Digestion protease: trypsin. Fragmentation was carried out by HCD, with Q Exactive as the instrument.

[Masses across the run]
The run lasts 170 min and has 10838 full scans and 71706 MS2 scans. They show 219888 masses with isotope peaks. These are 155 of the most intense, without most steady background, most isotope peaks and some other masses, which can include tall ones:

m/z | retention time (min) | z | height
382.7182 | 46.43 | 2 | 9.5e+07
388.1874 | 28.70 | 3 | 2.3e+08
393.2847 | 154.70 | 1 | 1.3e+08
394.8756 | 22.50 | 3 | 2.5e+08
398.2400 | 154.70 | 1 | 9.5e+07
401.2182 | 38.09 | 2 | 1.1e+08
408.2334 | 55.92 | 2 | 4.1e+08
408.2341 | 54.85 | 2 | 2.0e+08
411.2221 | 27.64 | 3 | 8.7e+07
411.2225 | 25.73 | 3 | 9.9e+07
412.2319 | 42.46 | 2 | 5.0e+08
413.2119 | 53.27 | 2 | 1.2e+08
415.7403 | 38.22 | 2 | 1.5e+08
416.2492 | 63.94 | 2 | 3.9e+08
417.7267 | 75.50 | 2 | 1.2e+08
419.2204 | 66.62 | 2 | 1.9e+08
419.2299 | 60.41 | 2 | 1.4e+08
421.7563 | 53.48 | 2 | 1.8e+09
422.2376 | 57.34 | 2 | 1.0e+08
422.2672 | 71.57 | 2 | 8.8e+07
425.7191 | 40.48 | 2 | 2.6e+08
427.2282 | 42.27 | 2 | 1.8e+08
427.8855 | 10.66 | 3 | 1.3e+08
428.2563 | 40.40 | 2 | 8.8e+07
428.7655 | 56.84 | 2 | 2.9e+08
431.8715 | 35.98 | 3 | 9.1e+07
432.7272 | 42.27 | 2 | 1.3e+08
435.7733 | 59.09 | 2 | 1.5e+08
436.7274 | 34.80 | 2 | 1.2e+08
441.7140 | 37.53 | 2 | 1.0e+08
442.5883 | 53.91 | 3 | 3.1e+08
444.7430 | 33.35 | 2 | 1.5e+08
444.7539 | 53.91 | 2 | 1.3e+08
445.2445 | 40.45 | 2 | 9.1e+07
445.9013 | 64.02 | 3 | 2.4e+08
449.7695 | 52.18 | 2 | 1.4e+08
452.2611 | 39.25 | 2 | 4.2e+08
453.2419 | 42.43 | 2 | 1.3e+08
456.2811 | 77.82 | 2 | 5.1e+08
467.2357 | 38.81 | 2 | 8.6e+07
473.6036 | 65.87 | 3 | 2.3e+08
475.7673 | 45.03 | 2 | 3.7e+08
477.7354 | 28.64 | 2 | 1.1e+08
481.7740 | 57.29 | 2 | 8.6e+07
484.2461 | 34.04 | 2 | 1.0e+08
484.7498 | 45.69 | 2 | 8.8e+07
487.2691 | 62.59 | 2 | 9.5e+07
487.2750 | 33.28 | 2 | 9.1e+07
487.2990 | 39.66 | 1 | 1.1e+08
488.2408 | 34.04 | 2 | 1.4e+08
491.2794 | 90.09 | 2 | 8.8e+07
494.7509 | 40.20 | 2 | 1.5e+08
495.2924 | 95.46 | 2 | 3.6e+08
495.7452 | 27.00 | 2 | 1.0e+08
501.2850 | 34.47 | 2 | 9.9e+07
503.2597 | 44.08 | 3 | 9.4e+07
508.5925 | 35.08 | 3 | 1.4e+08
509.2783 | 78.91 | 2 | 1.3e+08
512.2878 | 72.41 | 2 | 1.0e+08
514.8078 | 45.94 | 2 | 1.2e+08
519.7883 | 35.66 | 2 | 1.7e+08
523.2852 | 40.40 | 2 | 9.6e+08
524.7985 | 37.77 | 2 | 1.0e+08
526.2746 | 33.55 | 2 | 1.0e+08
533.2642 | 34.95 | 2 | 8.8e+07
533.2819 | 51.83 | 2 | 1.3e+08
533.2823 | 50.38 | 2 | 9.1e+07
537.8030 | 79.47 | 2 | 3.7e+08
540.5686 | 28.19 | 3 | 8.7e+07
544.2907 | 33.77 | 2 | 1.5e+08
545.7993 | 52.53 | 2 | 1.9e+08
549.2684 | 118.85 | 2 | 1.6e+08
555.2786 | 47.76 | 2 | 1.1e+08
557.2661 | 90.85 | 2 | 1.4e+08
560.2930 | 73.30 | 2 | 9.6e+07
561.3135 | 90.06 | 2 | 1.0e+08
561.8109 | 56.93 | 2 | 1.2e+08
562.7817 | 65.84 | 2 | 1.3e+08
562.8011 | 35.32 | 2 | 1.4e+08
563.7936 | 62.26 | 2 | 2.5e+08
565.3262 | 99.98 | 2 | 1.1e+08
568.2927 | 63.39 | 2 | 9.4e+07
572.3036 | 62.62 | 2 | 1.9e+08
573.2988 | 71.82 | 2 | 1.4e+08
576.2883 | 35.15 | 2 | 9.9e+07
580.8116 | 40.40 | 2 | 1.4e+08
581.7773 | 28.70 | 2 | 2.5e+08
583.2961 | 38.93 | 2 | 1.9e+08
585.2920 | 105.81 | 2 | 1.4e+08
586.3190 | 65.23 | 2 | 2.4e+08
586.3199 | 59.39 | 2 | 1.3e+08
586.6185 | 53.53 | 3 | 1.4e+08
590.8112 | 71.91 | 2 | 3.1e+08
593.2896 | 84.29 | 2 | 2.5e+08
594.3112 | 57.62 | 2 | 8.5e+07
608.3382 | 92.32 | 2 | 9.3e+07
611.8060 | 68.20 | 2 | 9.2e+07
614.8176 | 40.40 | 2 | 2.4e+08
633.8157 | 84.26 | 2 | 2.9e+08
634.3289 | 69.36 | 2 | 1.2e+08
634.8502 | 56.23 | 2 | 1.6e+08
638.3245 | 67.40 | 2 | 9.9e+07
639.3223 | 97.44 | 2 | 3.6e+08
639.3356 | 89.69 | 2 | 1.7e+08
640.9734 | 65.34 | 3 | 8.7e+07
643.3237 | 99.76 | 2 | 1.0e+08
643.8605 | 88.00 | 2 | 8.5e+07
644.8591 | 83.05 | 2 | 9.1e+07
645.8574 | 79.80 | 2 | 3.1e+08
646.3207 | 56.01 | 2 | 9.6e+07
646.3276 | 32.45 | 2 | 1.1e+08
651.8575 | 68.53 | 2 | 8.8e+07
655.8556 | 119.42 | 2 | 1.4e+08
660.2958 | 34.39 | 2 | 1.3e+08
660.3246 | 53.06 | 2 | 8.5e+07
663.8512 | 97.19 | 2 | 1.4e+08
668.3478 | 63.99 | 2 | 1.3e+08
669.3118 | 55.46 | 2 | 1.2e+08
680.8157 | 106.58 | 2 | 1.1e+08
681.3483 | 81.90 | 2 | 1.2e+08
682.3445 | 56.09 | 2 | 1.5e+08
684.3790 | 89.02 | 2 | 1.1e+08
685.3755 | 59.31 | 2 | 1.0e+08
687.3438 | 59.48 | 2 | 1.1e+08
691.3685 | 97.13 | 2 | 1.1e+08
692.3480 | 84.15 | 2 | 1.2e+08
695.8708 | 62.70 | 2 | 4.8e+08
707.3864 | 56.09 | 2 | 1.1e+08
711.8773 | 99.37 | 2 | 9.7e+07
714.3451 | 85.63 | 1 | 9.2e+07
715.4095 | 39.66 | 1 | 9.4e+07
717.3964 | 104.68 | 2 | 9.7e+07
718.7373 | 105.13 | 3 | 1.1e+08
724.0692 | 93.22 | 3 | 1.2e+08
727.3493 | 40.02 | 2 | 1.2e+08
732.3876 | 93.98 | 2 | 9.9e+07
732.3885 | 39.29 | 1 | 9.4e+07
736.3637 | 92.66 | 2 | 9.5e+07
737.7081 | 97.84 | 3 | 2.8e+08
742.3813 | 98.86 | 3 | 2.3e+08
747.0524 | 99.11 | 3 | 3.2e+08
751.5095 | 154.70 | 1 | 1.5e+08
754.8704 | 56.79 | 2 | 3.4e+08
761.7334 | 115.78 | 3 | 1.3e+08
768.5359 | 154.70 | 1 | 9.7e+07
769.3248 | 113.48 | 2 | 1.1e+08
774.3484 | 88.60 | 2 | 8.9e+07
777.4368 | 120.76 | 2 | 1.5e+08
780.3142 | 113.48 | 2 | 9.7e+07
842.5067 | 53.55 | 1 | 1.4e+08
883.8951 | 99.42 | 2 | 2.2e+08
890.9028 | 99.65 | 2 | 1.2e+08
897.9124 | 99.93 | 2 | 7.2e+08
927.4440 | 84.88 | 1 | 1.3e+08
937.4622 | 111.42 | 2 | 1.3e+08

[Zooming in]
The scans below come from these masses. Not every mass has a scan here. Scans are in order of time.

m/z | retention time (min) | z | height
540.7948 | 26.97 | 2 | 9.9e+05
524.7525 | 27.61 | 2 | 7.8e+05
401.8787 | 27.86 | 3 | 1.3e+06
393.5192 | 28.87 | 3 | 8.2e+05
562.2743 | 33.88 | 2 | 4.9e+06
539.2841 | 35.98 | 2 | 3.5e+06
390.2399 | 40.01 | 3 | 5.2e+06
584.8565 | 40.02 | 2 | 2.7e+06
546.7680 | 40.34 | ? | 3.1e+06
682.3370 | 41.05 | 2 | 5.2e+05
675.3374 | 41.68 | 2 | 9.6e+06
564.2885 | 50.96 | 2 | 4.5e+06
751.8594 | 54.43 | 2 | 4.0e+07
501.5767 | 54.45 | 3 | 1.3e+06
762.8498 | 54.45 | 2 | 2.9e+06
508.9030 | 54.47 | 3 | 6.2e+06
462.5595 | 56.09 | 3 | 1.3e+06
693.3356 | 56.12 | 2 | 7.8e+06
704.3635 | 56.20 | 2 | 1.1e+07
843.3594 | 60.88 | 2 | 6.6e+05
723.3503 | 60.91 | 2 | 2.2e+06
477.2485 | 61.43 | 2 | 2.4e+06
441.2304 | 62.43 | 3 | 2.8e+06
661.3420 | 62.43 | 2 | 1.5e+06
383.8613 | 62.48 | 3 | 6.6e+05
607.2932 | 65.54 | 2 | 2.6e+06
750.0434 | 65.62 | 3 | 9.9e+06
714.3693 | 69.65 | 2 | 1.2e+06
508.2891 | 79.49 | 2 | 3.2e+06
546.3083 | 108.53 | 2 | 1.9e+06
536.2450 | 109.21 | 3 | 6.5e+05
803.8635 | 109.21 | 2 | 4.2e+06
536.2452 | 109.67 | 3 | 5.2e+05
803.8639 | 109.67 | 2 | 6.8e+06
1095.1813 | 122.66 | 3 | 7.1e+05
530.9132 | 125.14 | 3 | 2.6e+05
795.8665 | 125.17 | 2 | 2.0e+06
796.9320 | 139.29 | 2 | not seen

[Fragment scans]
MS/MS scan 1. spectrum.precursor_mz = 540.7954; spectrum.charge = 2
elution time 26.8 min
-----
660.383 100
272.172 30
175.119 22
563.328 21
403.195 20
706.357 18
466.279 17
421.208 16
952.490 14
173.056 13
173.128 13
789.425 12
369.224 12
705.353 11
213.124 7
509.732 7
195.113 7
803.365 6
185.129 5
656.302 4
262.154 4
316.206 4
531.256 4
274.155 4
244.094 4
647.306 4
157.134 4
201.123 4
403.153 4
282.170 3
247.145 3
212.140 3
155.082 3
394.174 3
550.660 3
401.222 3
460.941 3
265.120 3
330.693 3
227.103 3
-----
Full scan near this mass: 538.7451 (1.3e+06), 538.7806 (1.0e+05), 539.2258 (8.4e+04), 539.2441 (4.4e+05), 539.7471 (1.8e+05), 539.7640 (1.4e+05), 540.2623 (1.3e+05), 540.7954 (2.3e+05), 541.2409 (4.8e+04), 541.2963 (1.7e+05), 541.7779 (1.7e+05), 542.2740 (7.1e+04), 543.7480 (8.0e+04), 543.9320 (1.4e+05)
First choice: KYEPPPPPR [99%]
Interpreted peaks: y6 660.383, y2 272.172, y1 175.119, y5 563.328, b3-H2O 403.195, y4 466.279, b3 421.208, y8 952.490, y7 789.425, y3 369.224, int. PP 195.113, b2-H2O 274.155, y5++ 282.170, y6++ 330.693, int. EP 227.103

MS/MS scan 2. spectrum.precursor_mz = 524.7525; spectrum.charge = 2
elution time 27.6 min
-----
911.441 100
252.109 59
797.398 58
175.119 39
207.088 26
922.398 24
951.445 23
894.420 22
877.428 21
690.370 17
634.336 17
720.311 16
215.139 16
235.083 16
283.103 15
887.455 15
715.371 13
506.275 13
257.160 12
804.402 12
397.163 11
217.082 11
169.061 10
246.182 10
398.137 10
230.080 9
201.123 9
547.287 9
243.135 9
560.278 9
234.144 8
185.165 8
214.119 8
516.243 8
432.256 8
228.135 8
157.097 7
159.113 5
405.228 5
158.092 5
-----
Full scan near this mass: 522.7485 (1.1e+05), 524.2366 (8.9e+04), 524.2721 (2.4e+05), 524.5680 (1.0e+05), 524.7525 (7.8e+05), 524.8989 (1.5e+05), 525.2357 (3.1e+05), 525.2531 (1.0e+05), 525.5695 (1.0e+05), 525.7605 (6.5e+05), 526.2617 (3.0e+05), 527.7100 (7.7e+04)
First choice: HNYQTMVR [99%]
Interpreted peaks: y7 911.441, b2 252.109, y6 797.398, y1 175.119, y7-NH3 894.420, y5 634.336, b2-NH3 235.083, y4 506.275, y2-NH3 257.160, b3-H2O 397.163, precursor-NH3++ 516.243, y3 405.228, y1-NH3 158.092

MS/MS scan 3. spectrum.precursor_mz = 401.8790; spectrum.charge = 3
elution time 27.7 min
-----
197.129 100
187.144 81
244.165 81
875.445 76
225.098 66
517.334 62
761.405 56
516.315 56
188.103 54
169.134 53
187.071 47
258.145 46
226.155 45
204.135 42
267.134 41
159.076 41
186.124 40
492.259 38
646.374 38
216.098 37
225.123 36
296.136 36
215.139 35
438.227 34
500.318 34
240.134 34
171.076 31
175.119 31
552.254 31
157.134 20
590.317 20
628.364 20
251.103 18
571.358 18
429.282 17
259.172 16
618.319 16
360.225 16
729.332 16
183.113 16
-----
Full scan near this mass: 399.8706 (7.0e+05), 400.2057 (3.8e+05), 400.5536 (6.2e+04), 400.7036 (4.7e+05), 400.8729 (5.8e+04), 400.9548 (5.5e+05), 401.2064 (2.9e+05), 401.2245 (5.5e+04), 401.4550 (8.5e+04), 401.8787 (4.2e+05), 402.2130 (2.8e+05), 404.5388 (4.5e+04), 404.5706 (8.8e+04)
First choice: none found

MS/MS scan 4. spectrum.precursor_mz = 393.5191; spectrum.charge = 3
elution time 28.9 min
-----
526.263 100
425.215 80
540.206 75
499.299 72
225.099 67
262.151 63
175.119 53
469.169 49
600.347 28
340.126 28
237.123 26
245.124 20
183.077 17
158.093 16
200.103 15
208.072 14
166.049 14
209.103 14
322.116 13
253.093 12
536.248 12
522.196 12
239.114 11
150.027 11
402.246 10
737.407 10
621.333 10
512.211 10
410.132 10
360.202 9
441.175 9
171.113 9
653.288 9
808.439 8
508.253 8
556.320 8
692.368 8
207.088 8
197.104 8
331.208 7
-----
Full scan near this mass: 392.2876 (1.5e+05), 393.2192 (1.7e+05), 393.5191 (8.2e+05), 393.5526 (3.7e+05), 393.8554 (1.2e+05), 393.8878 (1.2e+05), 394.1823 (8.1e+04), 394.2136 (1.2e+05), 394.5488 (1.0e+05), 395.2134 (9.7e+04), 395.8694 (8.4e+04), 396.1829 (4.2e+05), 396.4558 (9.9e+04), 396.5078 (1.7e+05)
First choice: SHDEALTYSR [99%]
Interpreted peaks: y4 526.263, y3 425.215, b5 540.206, b2 225.099, y2 262.151, y1 175.119, b4 469.169, b3 340.126, y2-NH3 245.124, y1-NH3 158.093, b3-H2O 322.116, int. HD 253.093, b5-H2O 522.196, y5-H2O 621.333, a5 512.211, a4 441.175, b6 653.288, y4-H2O 508.253, y6-H2O 692.368, b2-H2O 207.088, a2 197.104

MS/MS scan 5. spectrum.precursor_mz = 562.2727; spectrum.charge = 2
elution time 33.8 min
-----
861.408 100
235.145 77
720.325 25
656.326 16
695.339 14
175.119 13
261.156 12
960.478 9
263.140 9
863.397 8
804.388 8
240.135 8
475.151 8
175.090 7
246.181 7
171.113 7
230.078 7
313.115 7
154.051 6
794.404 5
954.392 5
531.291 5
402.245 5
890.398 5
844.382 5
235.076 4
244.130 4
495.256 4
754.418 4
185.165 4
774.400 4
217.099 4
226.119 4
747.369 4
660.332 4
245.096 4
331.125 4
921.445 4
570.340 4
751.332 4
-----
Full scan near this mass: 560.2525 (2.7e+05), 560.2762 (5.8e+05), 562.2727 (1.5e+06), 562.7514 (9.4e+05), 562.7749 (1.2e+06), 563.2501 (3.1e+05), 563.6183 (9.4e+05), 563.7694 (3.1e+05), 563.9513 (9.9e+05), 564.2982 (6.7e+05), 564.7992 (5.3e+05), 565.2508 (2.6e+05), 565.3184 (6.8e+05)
First choice: YVGGSEENIR [99%]
Interpreted peaks: y8 861.408, a2 235.145, y1 175.119, y9 960.478, b2 263.140, y7 804.388, y4 531.291, y3 402.245, y8-NH3 844.382, y6 747.369, y5 660.332, int. GGSE 331.125

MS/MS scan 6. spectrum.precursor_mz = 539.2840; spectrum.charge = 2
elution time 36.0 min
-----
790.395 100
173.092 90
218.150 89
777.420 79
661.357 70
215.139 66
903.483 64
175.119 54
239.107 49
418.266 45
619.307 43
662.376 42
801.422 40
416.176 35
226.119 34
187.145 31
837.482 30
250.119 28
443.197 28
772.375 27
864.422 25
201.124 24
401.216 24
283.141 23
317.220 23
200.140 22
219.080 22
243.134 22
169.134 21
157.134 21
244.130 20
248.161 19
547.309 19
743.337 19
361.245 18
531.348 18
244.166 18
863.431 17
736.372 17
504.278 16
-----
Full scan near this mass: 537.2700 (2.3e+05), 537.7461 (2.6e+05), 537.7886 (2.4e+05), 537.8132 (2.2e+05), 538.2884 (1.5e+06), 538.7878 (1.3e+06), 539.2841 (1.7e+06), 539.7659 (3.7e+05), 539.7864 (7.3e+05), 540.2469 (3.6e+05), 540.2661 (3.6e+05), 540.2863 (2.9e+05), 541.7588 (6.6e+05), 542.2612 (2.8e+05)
First choice: GDKDMITVAK [99%]
Interpreted peaks: y2 218.150, y7 777.420, y4 418.266, b4 416.176, y2-NH3 201.124, b3-H2O 283.141, y3 317.220, y2-H2O 200.140, b7-H2O 743.337, y5 531.348

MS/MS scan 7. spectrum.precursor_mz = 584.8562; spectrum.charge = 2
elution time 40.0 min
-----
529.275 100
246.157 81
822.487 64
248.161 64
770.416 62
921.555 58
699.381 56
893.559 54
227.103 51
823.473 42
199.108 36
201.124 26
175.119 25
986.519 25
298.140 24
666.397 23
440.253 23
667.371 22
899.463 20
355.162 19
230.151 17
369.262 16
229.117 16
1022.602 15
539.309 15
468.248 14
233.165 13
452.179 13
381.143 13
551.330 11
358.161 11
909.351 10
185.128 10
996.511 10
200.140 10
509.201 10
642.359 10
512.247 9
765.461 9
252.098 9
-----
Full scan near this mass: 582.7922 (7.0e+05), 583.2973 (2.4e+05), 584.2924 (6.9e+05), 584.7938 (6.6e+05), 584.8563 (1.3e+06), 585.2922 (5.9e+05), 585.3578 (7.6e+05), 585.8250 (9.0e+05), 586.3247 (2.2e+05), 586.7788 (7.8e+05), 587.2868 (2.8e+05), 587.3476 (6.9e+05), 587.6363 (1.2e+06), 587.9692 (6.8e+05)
First choice: VLRPAEVGVTK [99%]
Interpreted peaks: b8 822.487, y2 248.161, b9 921.555, a9 893.559, int. PAE 298.140, b6 666.397, y2-H2O 230.151, b3 369.262, b10 1022.602, b7 765.461

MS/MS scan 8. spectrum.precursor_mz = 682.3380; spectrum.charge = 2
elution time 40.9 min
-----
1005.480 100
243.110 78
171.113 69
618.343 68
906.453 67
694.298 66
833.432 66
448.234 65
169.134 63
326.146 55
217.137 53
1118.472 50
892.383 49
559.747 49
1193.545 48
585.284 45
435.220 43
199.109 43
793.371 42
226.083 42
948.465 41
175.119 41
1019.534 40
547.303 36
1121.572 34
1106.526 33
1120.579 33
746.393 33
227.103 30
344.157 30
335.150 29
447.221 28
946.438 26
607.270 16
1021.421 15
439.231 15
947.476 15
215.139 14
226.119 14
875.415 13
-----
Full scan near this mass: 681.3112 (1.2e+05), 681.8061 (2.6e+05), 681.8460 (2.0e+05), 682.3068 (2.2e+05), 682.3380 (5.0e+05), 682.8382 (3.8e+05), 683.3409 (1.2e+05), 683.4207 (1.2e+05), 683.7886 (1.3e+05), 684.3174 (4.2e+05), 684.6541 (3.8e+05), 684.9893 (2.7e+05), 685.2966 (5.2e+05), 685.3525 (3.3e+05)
First choice: DQTILVSGDSGSGK [98%]
Interpreted peaks: y10 906.453, y8 694.298, y5 435.220, y9 793.371, b2-H2O 226.083, y11 1019.534, y12 1120.579, y7 607.270

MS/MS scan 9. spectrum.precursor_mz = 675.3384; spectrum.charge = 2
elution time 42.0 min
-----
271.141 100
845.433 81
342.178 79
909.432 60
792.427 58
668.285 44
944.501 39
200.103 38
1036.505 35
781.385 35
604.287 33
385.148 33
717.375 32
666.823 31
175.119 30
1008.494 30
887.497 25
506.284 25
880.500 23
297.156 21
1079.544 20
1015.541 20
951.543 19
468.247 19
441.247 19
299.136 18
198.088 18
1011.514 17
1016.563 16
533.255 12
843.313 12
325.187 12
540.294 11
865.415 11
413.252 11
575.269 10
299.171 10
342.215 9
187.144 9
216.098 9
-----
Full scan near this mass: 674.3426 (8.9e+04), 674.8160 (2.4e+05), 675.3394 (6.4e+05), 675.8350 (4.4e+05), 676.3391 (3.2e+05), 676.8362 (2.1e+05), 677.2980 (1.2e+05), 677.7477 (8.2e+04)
First choice: no reliable match

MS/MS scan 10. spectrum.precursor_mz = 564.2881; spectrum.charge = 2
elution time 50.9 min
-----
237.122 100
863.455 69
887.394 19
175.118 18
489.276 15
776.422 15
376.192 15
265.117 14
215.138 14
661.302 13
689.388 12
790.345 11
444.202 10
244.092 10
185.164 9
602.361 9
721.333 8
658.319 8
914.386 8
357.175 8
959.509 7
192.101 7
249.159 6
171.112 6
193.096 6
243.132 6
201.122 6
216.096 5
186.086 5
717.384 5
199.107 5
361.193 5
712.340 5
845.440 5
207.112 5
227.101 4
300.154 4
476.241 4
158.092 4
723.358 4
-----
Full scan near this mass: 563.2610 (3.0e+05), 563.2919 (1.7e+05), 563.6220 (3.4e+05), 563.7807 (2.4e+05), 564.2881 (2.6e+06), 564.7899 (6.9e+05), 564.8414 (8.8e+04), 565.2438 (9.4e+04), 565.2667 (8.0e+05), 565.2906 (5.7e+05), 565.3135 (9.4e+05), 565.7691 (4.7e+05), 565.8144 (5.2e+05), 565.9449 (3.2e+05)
First choice: TYSSSLISNR [99%]
Interpreted peaks: a2 237.122, y8 863.455, y1 175.118, y4 489.276, y7 776.422, y3 376.192, b2 265.117, y6 689.388, y5 602.361, int. SL 201.122, y8-H2O 845.440, y1-NH3 158.092

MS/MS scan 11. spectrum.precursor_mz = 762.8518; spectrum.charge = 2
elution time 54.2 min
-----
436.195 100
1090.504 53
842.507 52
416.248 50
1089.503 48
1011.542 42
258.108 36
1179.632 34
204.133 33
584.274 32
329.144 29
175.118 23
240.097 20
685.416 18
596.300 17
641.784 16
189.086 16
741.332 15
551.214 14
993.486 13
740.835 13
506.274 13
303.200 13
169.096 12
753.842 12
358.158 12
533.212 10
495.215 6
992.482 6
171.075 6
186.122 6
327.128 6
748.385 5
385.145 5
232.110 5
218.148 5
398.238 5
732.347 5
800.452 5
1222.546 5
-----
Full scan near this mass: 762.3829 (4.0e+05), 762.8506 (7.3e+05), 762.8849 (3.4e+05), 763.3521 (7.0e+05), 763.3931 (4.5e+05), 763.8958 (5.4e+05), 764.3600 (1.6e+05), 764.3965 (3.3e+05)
First choice: unknown

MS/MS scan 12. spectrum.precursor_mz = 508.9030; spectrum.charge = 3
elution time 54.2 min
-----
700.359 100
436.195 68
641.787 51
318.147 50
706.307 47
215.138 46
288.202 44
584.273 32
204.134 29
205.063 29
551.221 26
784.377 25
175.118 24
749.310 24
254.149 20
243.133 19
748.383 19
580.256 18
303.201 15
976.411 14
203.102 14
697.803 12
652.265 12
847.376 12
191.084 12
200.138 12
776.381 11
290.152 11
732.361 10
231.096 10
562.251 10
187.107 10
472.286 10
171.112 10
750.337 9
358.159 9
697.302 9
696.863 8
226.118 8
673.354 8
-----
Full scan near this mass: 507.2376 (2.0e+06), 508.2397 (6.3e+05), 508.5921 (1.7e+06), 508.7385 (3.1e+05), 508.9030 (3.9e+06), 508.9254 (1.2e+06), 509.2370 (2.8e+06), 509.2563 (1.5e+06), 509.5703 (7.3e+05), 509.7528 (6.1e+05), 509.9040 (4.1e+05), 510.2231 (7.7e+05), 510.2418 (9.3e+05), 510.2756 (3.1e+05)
First choice: none found

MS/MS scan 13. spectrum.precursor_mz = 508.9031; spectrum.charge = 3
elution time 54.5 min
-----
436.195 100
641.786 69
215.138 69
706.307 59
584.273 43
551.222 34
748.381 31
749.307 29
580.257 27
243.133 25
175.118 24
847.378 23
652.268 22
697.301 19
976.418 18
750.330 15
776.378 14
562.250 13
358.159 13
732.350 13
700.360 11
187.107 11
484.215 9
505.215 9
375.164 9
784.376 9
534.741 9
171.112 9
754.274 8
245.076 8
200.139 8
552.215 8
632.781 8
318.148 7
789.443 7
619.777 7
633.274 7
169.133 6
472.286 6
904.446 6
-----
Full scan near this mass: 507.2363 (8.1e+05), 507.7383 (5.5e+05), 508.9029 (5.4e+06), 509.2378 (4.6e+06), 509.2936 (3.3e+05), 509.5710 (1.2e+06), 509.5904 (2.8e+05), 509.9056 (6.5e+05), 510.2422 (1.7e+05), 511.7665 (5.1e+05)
First choice: not identified

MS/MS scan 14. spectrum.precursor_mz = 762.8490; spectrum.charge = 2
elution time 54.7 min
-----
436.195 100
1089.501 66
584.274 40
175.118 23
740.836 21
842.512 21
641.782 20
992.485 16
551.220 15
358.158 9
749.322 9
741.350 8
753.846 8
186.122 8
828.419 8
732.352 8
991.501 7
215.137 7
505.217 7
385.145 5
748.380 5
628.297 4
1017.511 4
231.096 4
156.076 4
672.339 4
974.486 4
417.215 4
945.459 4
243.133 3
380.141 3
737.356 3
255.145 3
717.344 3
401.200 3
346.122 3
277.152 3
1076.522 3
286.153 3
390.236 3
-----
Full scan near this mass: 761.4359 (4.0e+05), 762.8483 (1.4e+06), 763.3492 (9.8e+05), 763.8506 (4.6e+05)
First choice: IEDVTPVPTDC[+57.0215]TR plus a sodium ion in place of a proton (+21.982 Da), site not determined [85%]
Interpreted peaks: y3 436.195, b10 1089.501, y1 175.118, y11++ 641.782, y4 551.220, y6 749.322, precursor-H2O++ 753.846, a2 215.137, b2 243.133, b3 380.141

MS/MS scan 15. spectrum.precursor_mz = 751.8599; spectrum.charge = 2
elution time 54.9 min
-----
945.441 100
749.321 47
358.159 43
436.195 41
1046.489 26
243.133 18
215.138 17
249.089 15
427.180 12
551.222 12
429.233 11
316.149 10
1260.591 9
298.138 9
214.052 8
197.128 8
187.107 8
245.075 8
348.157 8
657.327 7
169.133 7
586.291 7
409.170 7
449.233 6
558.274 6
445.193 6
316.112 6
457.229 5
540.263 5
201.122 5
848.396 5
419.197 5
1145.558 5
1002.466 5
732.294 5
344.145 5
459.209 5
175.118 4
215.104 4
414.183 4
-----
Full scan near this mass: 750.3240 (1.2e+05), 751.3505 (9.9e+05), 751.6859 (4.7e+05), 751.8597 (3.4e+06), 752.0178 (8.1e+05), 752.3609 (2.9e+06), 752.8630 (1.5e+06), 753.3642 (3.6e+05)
Against scan 14, this peptide measures about 21.98 Da lighter. Recurring here: scan 14's b2, y1, y3, y4 and y6. Moved by the same mass: that scan's b3 to 358.159.
First choice: IEDVTPVPTDC[+57.0215]TR [99%]
Interpreted peaks: y8 945.441, y6 749.321, b3 358.159, y3 436.195, y9 1046.489, b2 243.133, a2 215.138, y4 551.222, a4 429.233, int. DVT 316.149, y11 1260.591, int. DVT-H2O 298.138, int. PV 197.128, int. ED 245.075, int. PV-CO 169.133, b5 558.274, int. EDVT 445.193, b4 457.229, b5-H2O 540.263, int. VT 201.122, y7 848.396, y10 1145.558, y6-NH3 732.294, int. EDV 344.145, y1 175.118

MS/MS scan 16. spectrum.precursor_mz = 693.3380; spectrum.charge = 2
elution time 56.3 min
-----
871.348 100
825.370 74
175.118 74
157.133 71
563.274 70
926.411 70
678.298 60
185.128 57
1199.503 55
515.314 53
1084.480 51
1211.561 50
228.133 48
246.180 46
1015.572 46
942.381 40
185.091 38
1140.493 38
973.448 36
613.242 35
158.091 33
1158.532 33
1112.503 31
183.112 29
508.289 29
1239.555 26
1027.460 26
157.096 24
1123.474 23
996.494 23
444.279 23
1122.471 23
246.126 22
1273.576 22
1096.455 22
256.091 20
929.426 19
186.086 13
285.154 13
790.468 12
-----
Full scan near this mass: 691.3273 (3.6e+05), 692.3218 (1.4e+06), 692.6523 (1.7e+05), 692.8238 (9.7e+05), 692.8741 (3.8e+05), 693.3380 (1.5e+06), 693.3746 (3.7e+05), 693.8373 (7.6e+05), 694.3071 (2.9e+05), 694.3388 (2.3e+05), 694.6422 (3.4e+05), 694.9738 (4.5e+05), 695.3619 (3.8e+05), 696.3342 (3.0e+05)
First choice: LNGQSFSDAPTVK and a sodium ion in place of a proton (+21.982 Da), position not fixed by the fragments [90%]
Interpreted peaks: b8 871.348, y5 515.314, y10-NH3 1084.480, a12 1211.561, b2 228.133, y2 246.180, b9 942.381, b11 1140.493, y9 973.448, y11 1158.532, b12 1239.555, b11-NH3 1123.474, y4 444.279, b11-H2O 1122.471, b3 285.154

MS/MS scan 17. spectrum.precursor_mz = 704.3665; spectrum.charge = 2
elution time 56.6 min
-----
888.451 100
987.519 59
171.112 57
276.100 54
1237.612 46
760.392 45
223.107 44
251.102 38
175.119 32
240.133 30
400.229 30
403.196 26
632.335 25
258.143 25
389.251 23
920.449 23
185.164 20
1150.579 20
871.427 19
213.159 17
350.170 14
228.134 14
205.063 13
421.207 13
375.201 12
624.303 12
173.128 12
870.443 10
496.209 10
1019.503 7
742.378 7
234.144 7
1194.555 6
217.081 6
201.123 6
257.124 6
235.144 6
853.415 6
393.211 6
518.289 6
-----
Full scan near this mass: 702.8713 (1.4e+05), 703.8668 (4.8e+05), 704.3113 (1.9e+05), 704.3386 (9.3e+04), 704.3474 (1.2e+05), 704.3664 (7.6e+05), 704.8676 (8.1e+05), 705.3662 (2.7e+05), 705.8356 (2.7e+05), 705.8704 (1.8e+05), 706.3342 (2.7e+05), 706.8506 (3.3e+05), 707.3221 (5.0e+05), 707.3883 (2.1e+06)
First choice: AVSYVQQNELTR [99%]
Interpreted peaks: y7 888.451, y8 987.519, b2 171.112, y10 1237.612, y6 760.392, int. SY-CO 223.107, int. SY 251.102, y1 175.119, b3-H2O 240.133, b4-H2O 403.196, y5 632.335, b3 258.143, y3 389.251, y9 1150.579, y7-NH3 871.427, int. VSY 350.170, int. VQ 228.134, b4 421.207, y7-H2O 870.443, y6-H2O 742.378, int. QQ 257.124, a4 393.211, y4 518.289

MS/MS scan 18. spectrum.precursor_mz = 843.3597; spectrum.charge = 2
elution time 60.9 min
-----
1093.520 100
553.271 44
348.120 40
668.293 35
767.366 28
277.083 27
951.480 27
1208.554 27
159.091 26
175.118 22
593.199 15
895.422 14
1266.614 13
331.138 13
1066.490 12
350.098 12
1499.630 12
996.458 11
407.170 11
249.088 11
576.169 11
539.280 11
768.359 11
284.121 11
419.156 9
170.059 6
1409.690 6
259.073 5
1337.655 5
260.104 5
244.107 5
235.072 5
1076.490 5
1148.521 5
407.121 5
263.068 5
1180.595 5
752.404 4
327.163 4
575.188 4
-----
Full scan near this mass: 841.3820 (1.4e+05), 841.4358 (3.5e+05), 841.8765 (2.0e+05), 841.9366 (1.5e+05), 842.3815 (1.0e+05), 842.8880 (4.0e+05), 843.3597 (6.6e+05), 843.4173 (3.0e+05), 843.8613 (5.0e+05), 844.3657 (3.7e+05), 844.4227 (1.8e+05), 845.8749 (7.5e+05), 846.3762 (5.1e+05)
First choice: WGSM[+15.9949]DPTQVDGSYAR [90%]
Interpreted peaks: y10 1093.520, y5 553.271, y6 668.293, y7 767.366, y11 1208.554, immonium W 159.091, y1 175.118, b5 593.199, y8 895.422, b3 331.138, int. SM[+15.9949]D 350.098, y14 1499.630, y9 996.458, b2 244.107, int. SM[+15.9949] 235.072, y10-NH3 1076.490, int. GSM[+15.9949]D 407.121, int. M[+15.9949]D 263.068, int. PTQ 327.163, b5-H2O 575.188

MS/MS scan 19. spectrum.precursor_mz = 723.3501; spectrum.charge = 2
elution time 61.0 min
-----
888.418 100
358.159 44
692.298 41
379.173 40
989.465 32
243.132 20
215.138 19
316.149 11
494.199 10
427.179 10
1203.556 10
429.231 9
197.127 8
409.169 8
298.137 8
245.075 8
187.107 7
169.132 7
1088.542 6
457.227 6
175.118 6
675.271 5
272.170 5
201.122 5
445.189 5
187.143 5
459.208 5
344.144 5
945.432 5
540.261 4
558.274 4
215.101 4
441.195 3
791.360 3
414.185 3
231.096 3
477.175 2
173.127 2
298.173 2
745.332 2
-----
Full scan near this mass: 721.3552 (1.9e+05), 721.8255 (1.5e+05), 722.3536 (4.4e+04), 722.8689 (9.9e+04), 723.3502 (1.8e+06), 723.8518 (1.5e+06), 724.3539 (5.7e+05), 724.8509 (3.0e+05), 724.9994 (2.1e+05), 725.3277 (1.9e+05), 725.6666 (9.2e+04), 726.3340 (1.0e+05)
Compared with scan 15, this peptide measures about 57.02 Da lighter. Shared peaks include that scan's b2, b3, b4, b5 and y1. Shifted by that mass: that scan's y3 to 379.173, y4 to 494.199, y6 to 692.298, y7 to 791.360, y8 to 888.418.
First choice: IEDVTPVPTDCTR [99%]
Interpreted peaks: y8 888.418, b3 358.159, y6 692.298, y3 379.173, y9 989.465, b2 243.132, a2 215.138, int. DVT 316.149, y4 494.199, y11 1203.556, a4 429.231, int. PV 197.127, int. DVT-H2O 298.137, int. ED 245.075, int. DV-CO 187.107, int. PV-CO 169.132, y10 1088.542, b4 457.227, y1 175.118, y6-NH3 675.271, int. VT 201.122, int. EDVT 445.189, int. EDV 344.144, b5-H2O 540.261, b5 558.274, int. DV 215.101, y7 791.360, y4-NH3 477.175, int. VT-CO 173.127, int. VTP 298.173

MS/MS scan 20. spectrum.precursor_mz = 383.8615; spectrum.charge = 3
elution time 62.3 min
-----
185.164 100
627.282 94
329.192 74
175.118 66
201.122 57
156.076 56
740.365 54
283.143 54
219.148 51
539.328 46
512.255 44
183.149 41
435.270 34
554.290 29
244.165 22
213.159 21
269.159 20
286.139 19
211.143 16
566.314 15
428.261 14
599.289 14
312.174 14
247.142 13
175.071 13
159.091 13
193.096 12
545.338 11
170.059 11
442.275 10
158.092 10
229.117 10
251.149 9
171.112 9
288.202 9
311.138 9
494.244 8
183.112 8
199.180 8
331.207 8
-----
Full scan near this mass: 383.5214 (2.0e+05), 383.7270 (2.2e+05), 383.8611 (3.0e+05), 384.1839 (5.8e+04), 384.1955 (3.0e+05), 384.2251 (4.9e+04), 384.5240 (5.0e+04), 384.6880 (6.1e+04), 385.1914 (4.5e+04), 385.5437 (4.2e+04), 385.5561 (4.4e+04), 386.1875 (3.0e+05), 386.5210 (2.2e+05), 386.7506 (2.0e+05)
First choice: YFVIDEAHR [99%]
Interpreted peaks: y5 627.282, y1 175.118, y6 740.365, a2 283.143, y4 512.255, y2 312.174, y1-NH3 158.092, b2 311.138, y4-H2O 494.244

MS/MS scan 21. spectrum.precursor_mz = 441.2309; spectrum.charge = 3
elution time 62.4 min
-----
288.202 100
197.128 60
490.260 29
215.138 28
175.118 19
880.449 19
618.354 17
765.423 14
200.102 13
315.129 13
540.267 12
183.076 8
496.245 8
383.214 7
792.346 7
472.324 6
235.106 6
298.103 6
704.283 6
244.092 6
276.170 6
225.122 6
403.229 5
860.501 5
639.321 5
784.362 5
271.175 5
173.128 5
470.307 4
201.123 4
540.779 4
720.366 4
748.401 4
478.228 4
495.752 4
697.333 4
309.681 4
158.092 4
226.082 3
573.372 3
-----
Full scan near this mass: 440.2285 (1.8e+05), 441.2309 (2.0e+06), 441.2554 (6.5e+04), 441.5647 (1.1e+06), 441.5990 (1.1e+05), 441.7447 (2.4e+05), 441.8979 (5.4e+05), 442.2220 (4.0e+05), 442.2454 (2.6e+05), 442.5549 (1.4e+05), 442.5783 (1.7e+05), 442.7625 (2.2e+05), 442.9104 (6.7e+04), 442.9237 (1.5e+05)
First choice: EIAQDFKSDLR [99%]
Interpreted peaks: y2 288.202, y4 490.260, a2 215.138, y1 175.118, y7 880.449, y5 618.354, y6 765.423, int. AQ 200.102, int. AQD 315.129, y8-NH3++ 496.245, y6++ 383.214, int. QD 244.092, int. FK 276.170, b2-H2O 225.122, y3 403.229, y2-NH3 271.175, y6-NH3 748.401, int. DFKS 478.228, y8-H2O++ 495.752, y5++ 309.681, y1-NH3 158.092

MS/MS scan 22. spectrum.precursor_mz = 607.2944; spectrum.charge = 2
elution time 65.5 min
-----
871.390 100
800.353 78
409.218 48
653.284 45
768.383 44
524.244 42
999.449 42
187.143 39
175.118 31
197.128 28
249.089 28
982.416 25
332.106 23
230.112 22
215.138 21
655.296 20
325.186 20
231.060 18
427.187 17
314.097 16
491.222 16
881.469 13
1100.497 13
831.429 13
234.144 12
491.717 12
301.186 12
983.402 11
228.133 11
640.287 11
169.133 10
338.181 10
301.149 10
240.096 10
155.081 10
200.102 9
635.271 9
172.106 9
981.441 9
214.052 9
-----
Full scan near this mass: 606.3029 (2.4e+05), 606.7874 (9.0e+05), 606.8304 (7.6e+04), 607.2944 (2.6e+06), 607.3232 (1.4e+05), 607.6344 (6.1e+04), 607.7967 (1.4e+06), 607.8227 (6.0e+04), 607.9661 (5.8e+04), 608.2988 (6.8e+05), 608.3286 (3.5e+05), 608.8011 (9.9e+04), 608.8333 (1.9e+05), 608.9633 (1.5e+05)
First choice: ITQAFEDAYR [99%]
Interpreted peaks: y7 871.390, y6 800.353, y3 409.218, y5 653.284, y4 524.244, y8 999.449, a2 187.143, y1 175.118, b2-H2O 197.128, y8-NH3 982.416, int. TQ 230.112, b2 215.138, b3-H2O 325.186, y8-H2O++ 491.222, y9 1100.497, y8-NH3++ 491.717, y2 338.181, int. TQA 301.149, int. QA 200.102, y5-H2O 635.271, int. QA-CO 172.106, y8-H2O 981.441

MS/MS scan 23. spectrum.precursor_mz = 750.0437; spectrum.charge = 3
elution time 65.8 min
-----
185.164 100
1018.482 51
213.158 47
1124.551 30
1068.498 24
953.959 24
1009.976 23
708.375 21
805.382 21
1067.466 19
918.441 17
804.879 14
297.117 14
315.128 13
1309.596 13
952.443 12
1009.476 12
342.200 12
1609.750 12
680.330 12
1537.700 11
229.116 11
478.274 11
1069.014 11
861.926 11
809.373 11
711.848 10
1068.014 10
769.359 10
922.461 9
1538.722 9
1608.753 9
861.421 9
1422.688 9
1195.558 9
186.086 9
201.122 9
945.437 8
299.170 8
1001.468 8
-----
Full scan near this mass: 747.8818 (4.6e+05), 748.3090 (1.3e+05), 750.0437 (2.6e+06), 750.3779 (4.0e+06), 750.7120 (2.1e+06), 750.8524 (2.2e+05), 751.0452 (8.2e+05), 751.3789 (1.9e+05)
First choice: none found

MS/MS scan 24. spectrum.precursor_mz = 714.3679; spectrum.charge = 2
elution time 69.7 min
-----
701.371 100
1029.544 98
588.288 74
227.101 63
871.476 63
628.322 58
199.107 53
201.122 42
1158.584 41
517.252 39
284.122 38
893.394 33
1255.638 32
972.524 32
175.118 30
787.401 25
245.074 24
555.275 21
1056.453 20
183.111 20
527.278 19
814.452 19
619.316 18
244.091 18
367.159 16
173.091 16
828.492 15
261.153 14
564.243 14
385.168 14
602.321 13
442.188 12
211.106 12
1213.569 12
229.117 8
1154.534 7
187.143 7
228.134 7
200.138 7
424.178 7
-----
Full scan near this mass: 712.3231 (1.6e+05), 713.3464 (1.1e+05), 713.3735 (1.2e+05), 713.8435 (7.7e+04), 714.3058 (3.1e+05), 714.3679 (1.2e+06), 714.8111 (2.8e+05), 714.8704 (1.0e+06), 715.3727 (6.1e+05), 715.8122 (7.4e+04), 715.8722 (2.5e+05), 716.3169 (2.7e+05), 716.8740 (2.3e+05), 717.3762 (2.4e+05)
First choice: TAPEGTGIIAGGPMR [99%]
Interpreted peaks: y7 701.371, y11 1029.544, y6 588.288, int. PE 227.101, y9 871.476, y13++ 628.322, int. PE-CO 199.107, y12 1158.584, y5 517.252, int. PEG 284.122, y13 1255.638, y10 972.524, y1 175.118, int. PEGTGI 555.275, y8 814.452, y13-H2O++ 619.316, b2 173.091, int. PEGT 385.168, int. PEGTG 442.188

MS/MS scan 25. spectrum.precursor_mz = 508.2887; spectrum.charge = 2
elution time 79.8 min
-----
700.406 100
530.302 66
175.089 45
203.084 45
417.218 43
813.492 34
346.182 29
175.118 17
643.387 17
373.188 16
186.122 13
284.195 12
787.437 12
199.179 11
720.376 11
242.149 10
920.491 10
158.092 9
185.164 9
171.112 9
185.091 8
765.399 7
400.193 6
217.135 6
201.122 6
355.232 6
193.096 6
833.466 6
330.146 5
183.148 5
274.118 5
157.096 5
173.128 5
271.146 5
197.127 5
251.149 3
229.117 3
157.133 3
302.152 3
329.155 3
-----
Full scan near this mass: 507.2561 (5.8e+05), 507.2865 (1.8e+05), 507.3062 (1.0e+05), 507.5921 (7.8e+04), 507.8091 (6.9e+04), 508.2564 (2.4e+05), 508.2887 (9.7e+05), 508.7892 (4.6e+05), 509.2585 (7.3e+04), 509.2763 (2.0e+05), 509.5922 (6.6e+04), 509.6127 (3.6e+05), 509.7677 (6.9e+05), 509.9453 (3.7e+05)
First choice: AMIGIIAGGGR [99%]
Interpreted peaks: y8 700.406, y6 530.302, a2 175.089, b2 203.084, y5 417.218, y9 813.492, y4 346.182, y1 175.118, y7 643.387, b4 373.188, int. IGI 284.195, int. IAG 242.149, y1-NH3 158.092, int. IG 171.112, y5-NH3 400.193, int. GIIA 355.232, int. MIG 302.152, y4-NH3 329.155

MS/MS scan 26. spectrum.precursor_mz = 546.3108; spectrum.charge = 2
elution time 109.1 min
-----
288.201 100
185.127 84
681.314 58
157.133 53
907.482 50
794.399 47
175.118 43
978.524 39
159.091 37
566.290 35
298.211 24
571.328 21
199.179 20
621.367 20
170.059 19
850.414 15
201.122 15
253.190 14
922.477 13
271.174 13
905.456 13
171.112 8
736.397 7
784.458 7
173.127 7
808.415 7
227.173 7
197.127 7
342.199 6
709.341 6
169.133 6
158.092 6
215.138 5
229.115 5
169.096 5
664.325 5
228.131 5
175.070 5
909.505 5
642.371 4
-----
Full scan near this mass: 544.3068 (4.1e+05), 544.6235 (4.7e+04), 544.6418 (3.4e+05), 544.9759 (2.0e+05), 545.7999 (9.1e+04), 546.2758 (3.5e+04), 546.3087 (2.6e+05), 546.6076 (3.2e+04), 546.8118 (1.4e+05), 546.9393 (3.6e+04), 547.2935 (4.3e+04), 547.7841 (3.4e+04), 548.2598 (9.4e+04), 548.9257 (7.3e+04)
First choice: IALLDYDLR [99%]
Interpreted peaks: y2 288.201, b2 185.127, y5 681.314, a2 157.133, y7 907.482, y6 794.399, y1 175.118, y8 978.524, y4 566.290, b3 298.211, int. LL-CO 199.179, int. LD-CO 201.122, y2-NH3 271.174, int. LL 227.173, int. LLD 342.199, y1-NH3 158.092, int. LD 229.115

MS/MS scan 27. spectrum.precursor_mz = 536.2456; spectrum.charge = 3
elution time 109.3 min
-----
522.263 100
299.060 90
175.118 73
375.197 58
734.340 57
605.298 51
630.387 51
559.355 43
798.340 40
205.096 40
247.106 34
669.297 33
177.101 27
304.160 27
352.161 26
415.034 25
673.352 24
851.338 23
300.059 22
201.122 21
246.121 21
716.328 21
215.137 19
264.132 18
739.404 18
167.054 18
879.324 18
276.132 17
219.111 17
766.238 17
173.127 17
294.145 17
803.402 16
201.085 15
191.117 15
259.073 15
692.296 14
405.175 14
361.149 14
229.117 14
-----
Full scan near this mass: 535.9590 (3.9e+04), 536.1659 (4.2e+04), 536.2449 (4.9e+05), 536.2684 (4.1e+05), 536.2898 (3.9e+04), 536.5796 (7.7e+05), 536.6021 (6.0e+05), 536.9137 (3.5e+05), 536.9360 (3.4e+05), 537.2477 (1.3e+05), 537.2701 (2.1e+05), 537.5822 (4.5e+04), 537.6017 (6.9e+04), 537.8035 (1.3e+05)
First choice: FGFAEGTVEM[+15.9949]FAER [99%]
Interpreted peaks: y4 522.263, y1 175.118, y3 375.197, y6-CH4SO 734.340, y5-CH4SO 605.298, y6 798.340, b2 205.096, y5 669.297, a2 177.101, y2 304.160, b3 352.161, int. GFA 276.132, b7-H2O 692.296, int. GFAE 405.175

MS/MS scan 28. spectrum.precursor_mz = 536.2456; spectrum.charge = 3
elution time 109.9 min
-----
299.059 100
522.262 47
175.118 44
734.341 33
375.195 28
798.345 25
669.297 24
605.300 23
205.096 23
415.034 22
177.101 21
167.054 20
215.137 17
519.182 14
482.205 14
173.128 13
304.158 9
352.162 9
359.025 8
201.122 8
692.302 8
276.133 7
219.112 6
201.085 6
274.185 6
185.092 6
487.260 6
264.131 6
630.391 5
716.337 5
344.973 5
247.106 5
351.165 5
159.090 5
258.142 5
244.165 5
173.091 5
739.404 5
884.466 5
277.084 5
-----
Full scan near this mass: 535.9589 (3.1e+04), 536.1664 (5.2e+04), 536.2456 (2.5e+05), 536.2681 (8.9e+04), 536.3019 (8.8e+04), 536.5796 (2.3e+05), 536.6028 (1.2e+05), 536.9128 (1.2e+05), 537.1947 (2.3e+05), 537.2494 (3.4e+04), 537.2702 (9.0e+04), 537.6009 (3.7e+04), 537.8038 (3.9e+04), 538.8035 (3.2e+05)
The same precursor as scan 27. Shared peaks include scan 27's b2, b3, y1, y2, y3, y4, y5 and y6.
First choice: FGFAEGTVEM[+15.9949]FAER [99%]
Interpreted peaks: y4 522.262, y1 175.118, y6-CH4SO 734.341, y3 375.195, y6 798.345, y5 669.297, y5-CH4SO 605.300, b2 205.096, a2 177.101, y2 304.158, b3 352.162, b7-H2O 692.302, int. GFA 276.133, int. GTV 258.142

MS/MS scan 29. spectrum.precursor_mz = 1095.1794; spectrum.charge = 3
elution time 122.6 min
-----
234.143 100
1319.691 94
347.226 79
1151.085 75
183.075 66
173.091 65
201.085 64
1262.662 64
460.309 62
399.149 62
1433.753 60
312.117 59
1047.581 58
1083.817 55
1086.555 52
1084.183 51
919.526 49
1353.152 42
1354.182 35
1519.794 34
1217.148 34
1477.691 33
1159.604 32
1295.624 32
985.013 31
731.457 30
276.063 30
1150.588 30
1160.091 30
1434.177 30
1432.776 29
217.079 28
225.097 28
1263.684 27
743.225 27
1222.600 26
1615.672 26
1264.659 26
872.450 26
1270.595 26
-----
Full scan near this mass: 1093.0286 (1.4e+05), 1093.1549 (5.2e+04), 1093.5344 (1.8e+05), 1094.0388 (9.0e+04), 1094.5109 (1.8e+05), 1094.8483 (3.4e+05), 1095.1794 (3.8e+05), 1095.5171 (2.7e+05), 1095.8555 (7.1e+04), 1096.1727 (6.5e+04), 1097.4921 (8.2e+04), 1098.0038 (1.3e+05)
First choice: EAESC[+57.0215]DC[+57.0215]LQGFQISHSLGGGTGAGMGTLLISK as its M+2 isotope [85%]
Interpreted peaks: y2 234.143, y15 1319.691, y3 347.226, y24-NH3++ isotope 1151.085, b2-H2O 183.075, a2 173.091, b2 201.085, y14 1262.662, y4 460.309, b4-H2O 399.149, b3-H2O 312.117, y11 1047.581, y23-NH3++ 1086.555, y9 919.526, y27++ 1353.152, y17 1519.794, y7 731.457, int. C[+57.0215]D 276.063, y24-NH3++ 1150.588, y16 1432.776, int. ES 217.079, int. SH 225.097, y19++ 872.450

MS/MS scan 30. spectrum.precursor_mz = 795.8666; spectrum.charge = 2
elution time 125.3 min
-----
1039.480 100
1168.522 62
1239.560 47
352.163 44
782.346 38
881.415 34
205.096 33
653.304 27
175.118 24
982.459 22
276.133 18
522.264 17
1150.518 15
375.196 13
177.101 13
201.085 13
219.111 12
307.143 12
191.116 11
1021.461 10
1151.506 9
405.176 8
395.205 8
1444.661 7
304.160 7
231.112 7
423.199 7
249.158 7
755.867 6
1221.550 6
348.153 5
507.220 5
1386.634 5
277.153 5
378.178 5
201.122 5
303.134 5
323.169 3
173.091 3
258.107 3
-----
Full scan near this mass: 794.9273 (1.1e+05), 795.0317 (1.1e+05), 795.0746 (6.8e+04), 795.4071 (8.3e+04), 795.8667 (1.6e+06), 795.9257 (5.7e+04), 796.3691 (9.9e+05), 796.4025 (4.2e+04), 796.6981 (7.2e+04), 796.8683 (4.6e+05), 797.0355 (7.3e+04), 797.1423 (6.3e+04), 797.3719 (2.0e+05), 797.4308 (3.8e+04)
Compared with scan 27, this peptide measures about 16.00 Da lighter. The peaks in common include that scan's b2, b3, y1, y2, y3 and y4. Shifted by that mass: scan 27's y5 to 653.304, y6 to 782.346.
First choice: FGFAEGTVEMFAER [99%]
Interpreted peaks: y9 1039.480, y10 1168.522, y11 1239.560, b3 352.163, y6 782.346, y7 881.415, b2 205.096, y5 653.304, y1 175.118, y8 982.459, int. GFA 276.133, y4 522.264, y10-H2O 1150.518, y3 375.196, a2 177.101, int. AE 201.085, int. FA 219.111, int. FA-CO 191.116, y10-NH3 1151.506, int. GFAE 405.176, a4 395.205, y2 304.160, b4 423.199, y11-H2O 1221.550, int. FAE 348.153, y12 1386.634, int. TV 201.122, int. AE-CO 173.091, int. AEG 258.107

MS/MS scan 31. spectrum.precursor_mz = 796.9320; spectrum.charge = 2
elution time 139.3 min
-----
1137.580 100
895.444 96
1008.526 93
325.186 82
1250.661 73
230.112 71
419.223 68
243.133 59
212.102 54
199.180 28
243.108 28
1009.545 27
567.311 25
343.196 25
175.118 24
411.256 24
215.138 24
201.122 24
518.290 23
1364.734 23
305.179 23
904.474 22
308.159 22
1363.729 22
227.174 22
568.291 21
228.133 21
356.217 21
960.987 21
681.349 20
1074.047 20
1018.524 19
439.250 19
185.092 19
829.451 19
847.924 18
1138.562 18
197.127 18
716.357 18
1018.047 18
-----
First choice: QTLLELVDYVNSAK [99%]
Interpreted peaks: y10 1137.580, y8 895.444, y9 1008.526, b3-H2O 325.186, y11 1250.661, b2 230.112, y4 419.223, int. LE 243.133, b2-H2O 212.102, int. LL-CO 199.180, b5-H2O 567.311, b3 343.196, int. TL 215.138, y2-NH3 201.122, y5 518.290, y12 isotope 1364.734, y3 305.179, y12 1363.729, int. LL 227.174, b5-NH3 568.291, int. LLE 356.217, y6 681.349, b4-NH3 439.250, int. TL-H2O 197.127

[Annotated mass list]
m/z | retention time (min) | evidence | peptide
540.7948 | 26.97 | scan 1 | KYEPPPPPR
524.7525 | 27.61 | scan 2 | HNYQTMVR
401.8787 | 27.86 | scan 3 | unknown
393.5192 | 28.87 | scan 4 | SHDEALTYSR
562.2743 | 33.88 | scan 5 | YVGGSEENIR
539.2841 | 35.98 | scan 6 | GDKDMITVAK
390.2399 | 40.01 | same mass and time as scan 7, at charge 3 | VLRPAEVGVTK
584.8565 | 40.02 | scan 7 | VLRPAEVGVTK
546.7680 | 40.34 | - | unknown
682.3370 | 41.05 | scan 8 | DQTILVSGDSGSGK
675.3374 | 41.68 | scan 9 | unknown
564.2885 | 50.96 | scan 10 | TYSSSLISNR
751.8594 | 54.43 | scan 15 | IEDVTPVPTDC[+57.0215]TR
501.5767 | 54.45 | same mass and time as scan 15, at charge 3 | IEDVTPVPTDC[+57.0215]TR
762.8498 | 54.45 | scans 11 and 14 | IEDVTPVPTDC[+57.0215]TR with a sodium ion in place of a proton (+21.982 Da) (unlocalised)
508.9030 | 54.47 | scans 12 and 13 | unknown
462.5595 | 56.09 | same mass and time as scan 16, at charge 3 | LNGQSFSDAPTVK + a sodium ion in place of a proton (+21.982 Da) (site open)
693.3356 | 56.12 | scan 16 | LNGQSFSDAPTVK and a sodium ion in place of a proton (+21.982 Da), position not fixed by the fragments
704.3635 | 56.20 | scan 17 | AVSYVQQNELTR
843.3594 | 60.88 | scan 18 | WGSM[+15.9949]DPTQVDGSYAR
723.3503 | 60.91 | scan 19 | IEDVTPVPTDCTR
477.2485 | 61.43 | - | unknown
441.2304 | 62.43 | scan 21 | EIAQDFKSDLR
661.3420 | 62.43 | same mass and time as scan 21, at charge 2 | EIAQDFKSDLR
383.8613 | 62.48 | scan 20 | YFVIDEAHR
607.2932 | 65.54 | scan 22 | ITQAFEDAYR
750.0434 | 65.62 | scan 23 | unknown
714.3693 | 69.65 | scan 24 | TAPEGTGIIAGGPMR
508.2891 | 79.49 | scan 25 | AMIGIIAGGGR
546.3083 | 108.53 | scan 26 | IALLDYDLR
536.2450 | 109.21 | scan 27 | FGFAEGTVEM[+15.9949]FAER
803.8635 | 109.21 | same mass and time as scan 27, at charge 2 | FGFAEGTVEM[+15.9949]FAER
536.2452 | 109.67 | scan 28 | FGFAEGTVEM[+15.9949]FAER
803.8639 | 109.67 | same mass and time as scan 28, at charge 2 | FGFAEGTVEM[+15.9949]FAER
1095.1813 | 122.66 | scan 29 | EAESC[+57.0215]DC[+57.0215]LQGFQISHSLGGGTGAGMGTLLISK as its M+2 isotope
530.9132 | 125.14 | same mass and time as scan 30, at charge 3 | FGFAEGTVEMFAER
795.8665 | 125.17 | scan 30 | FGFAEGTVEMFAER
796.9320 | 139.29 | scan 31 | QTLLELVDYVNSAK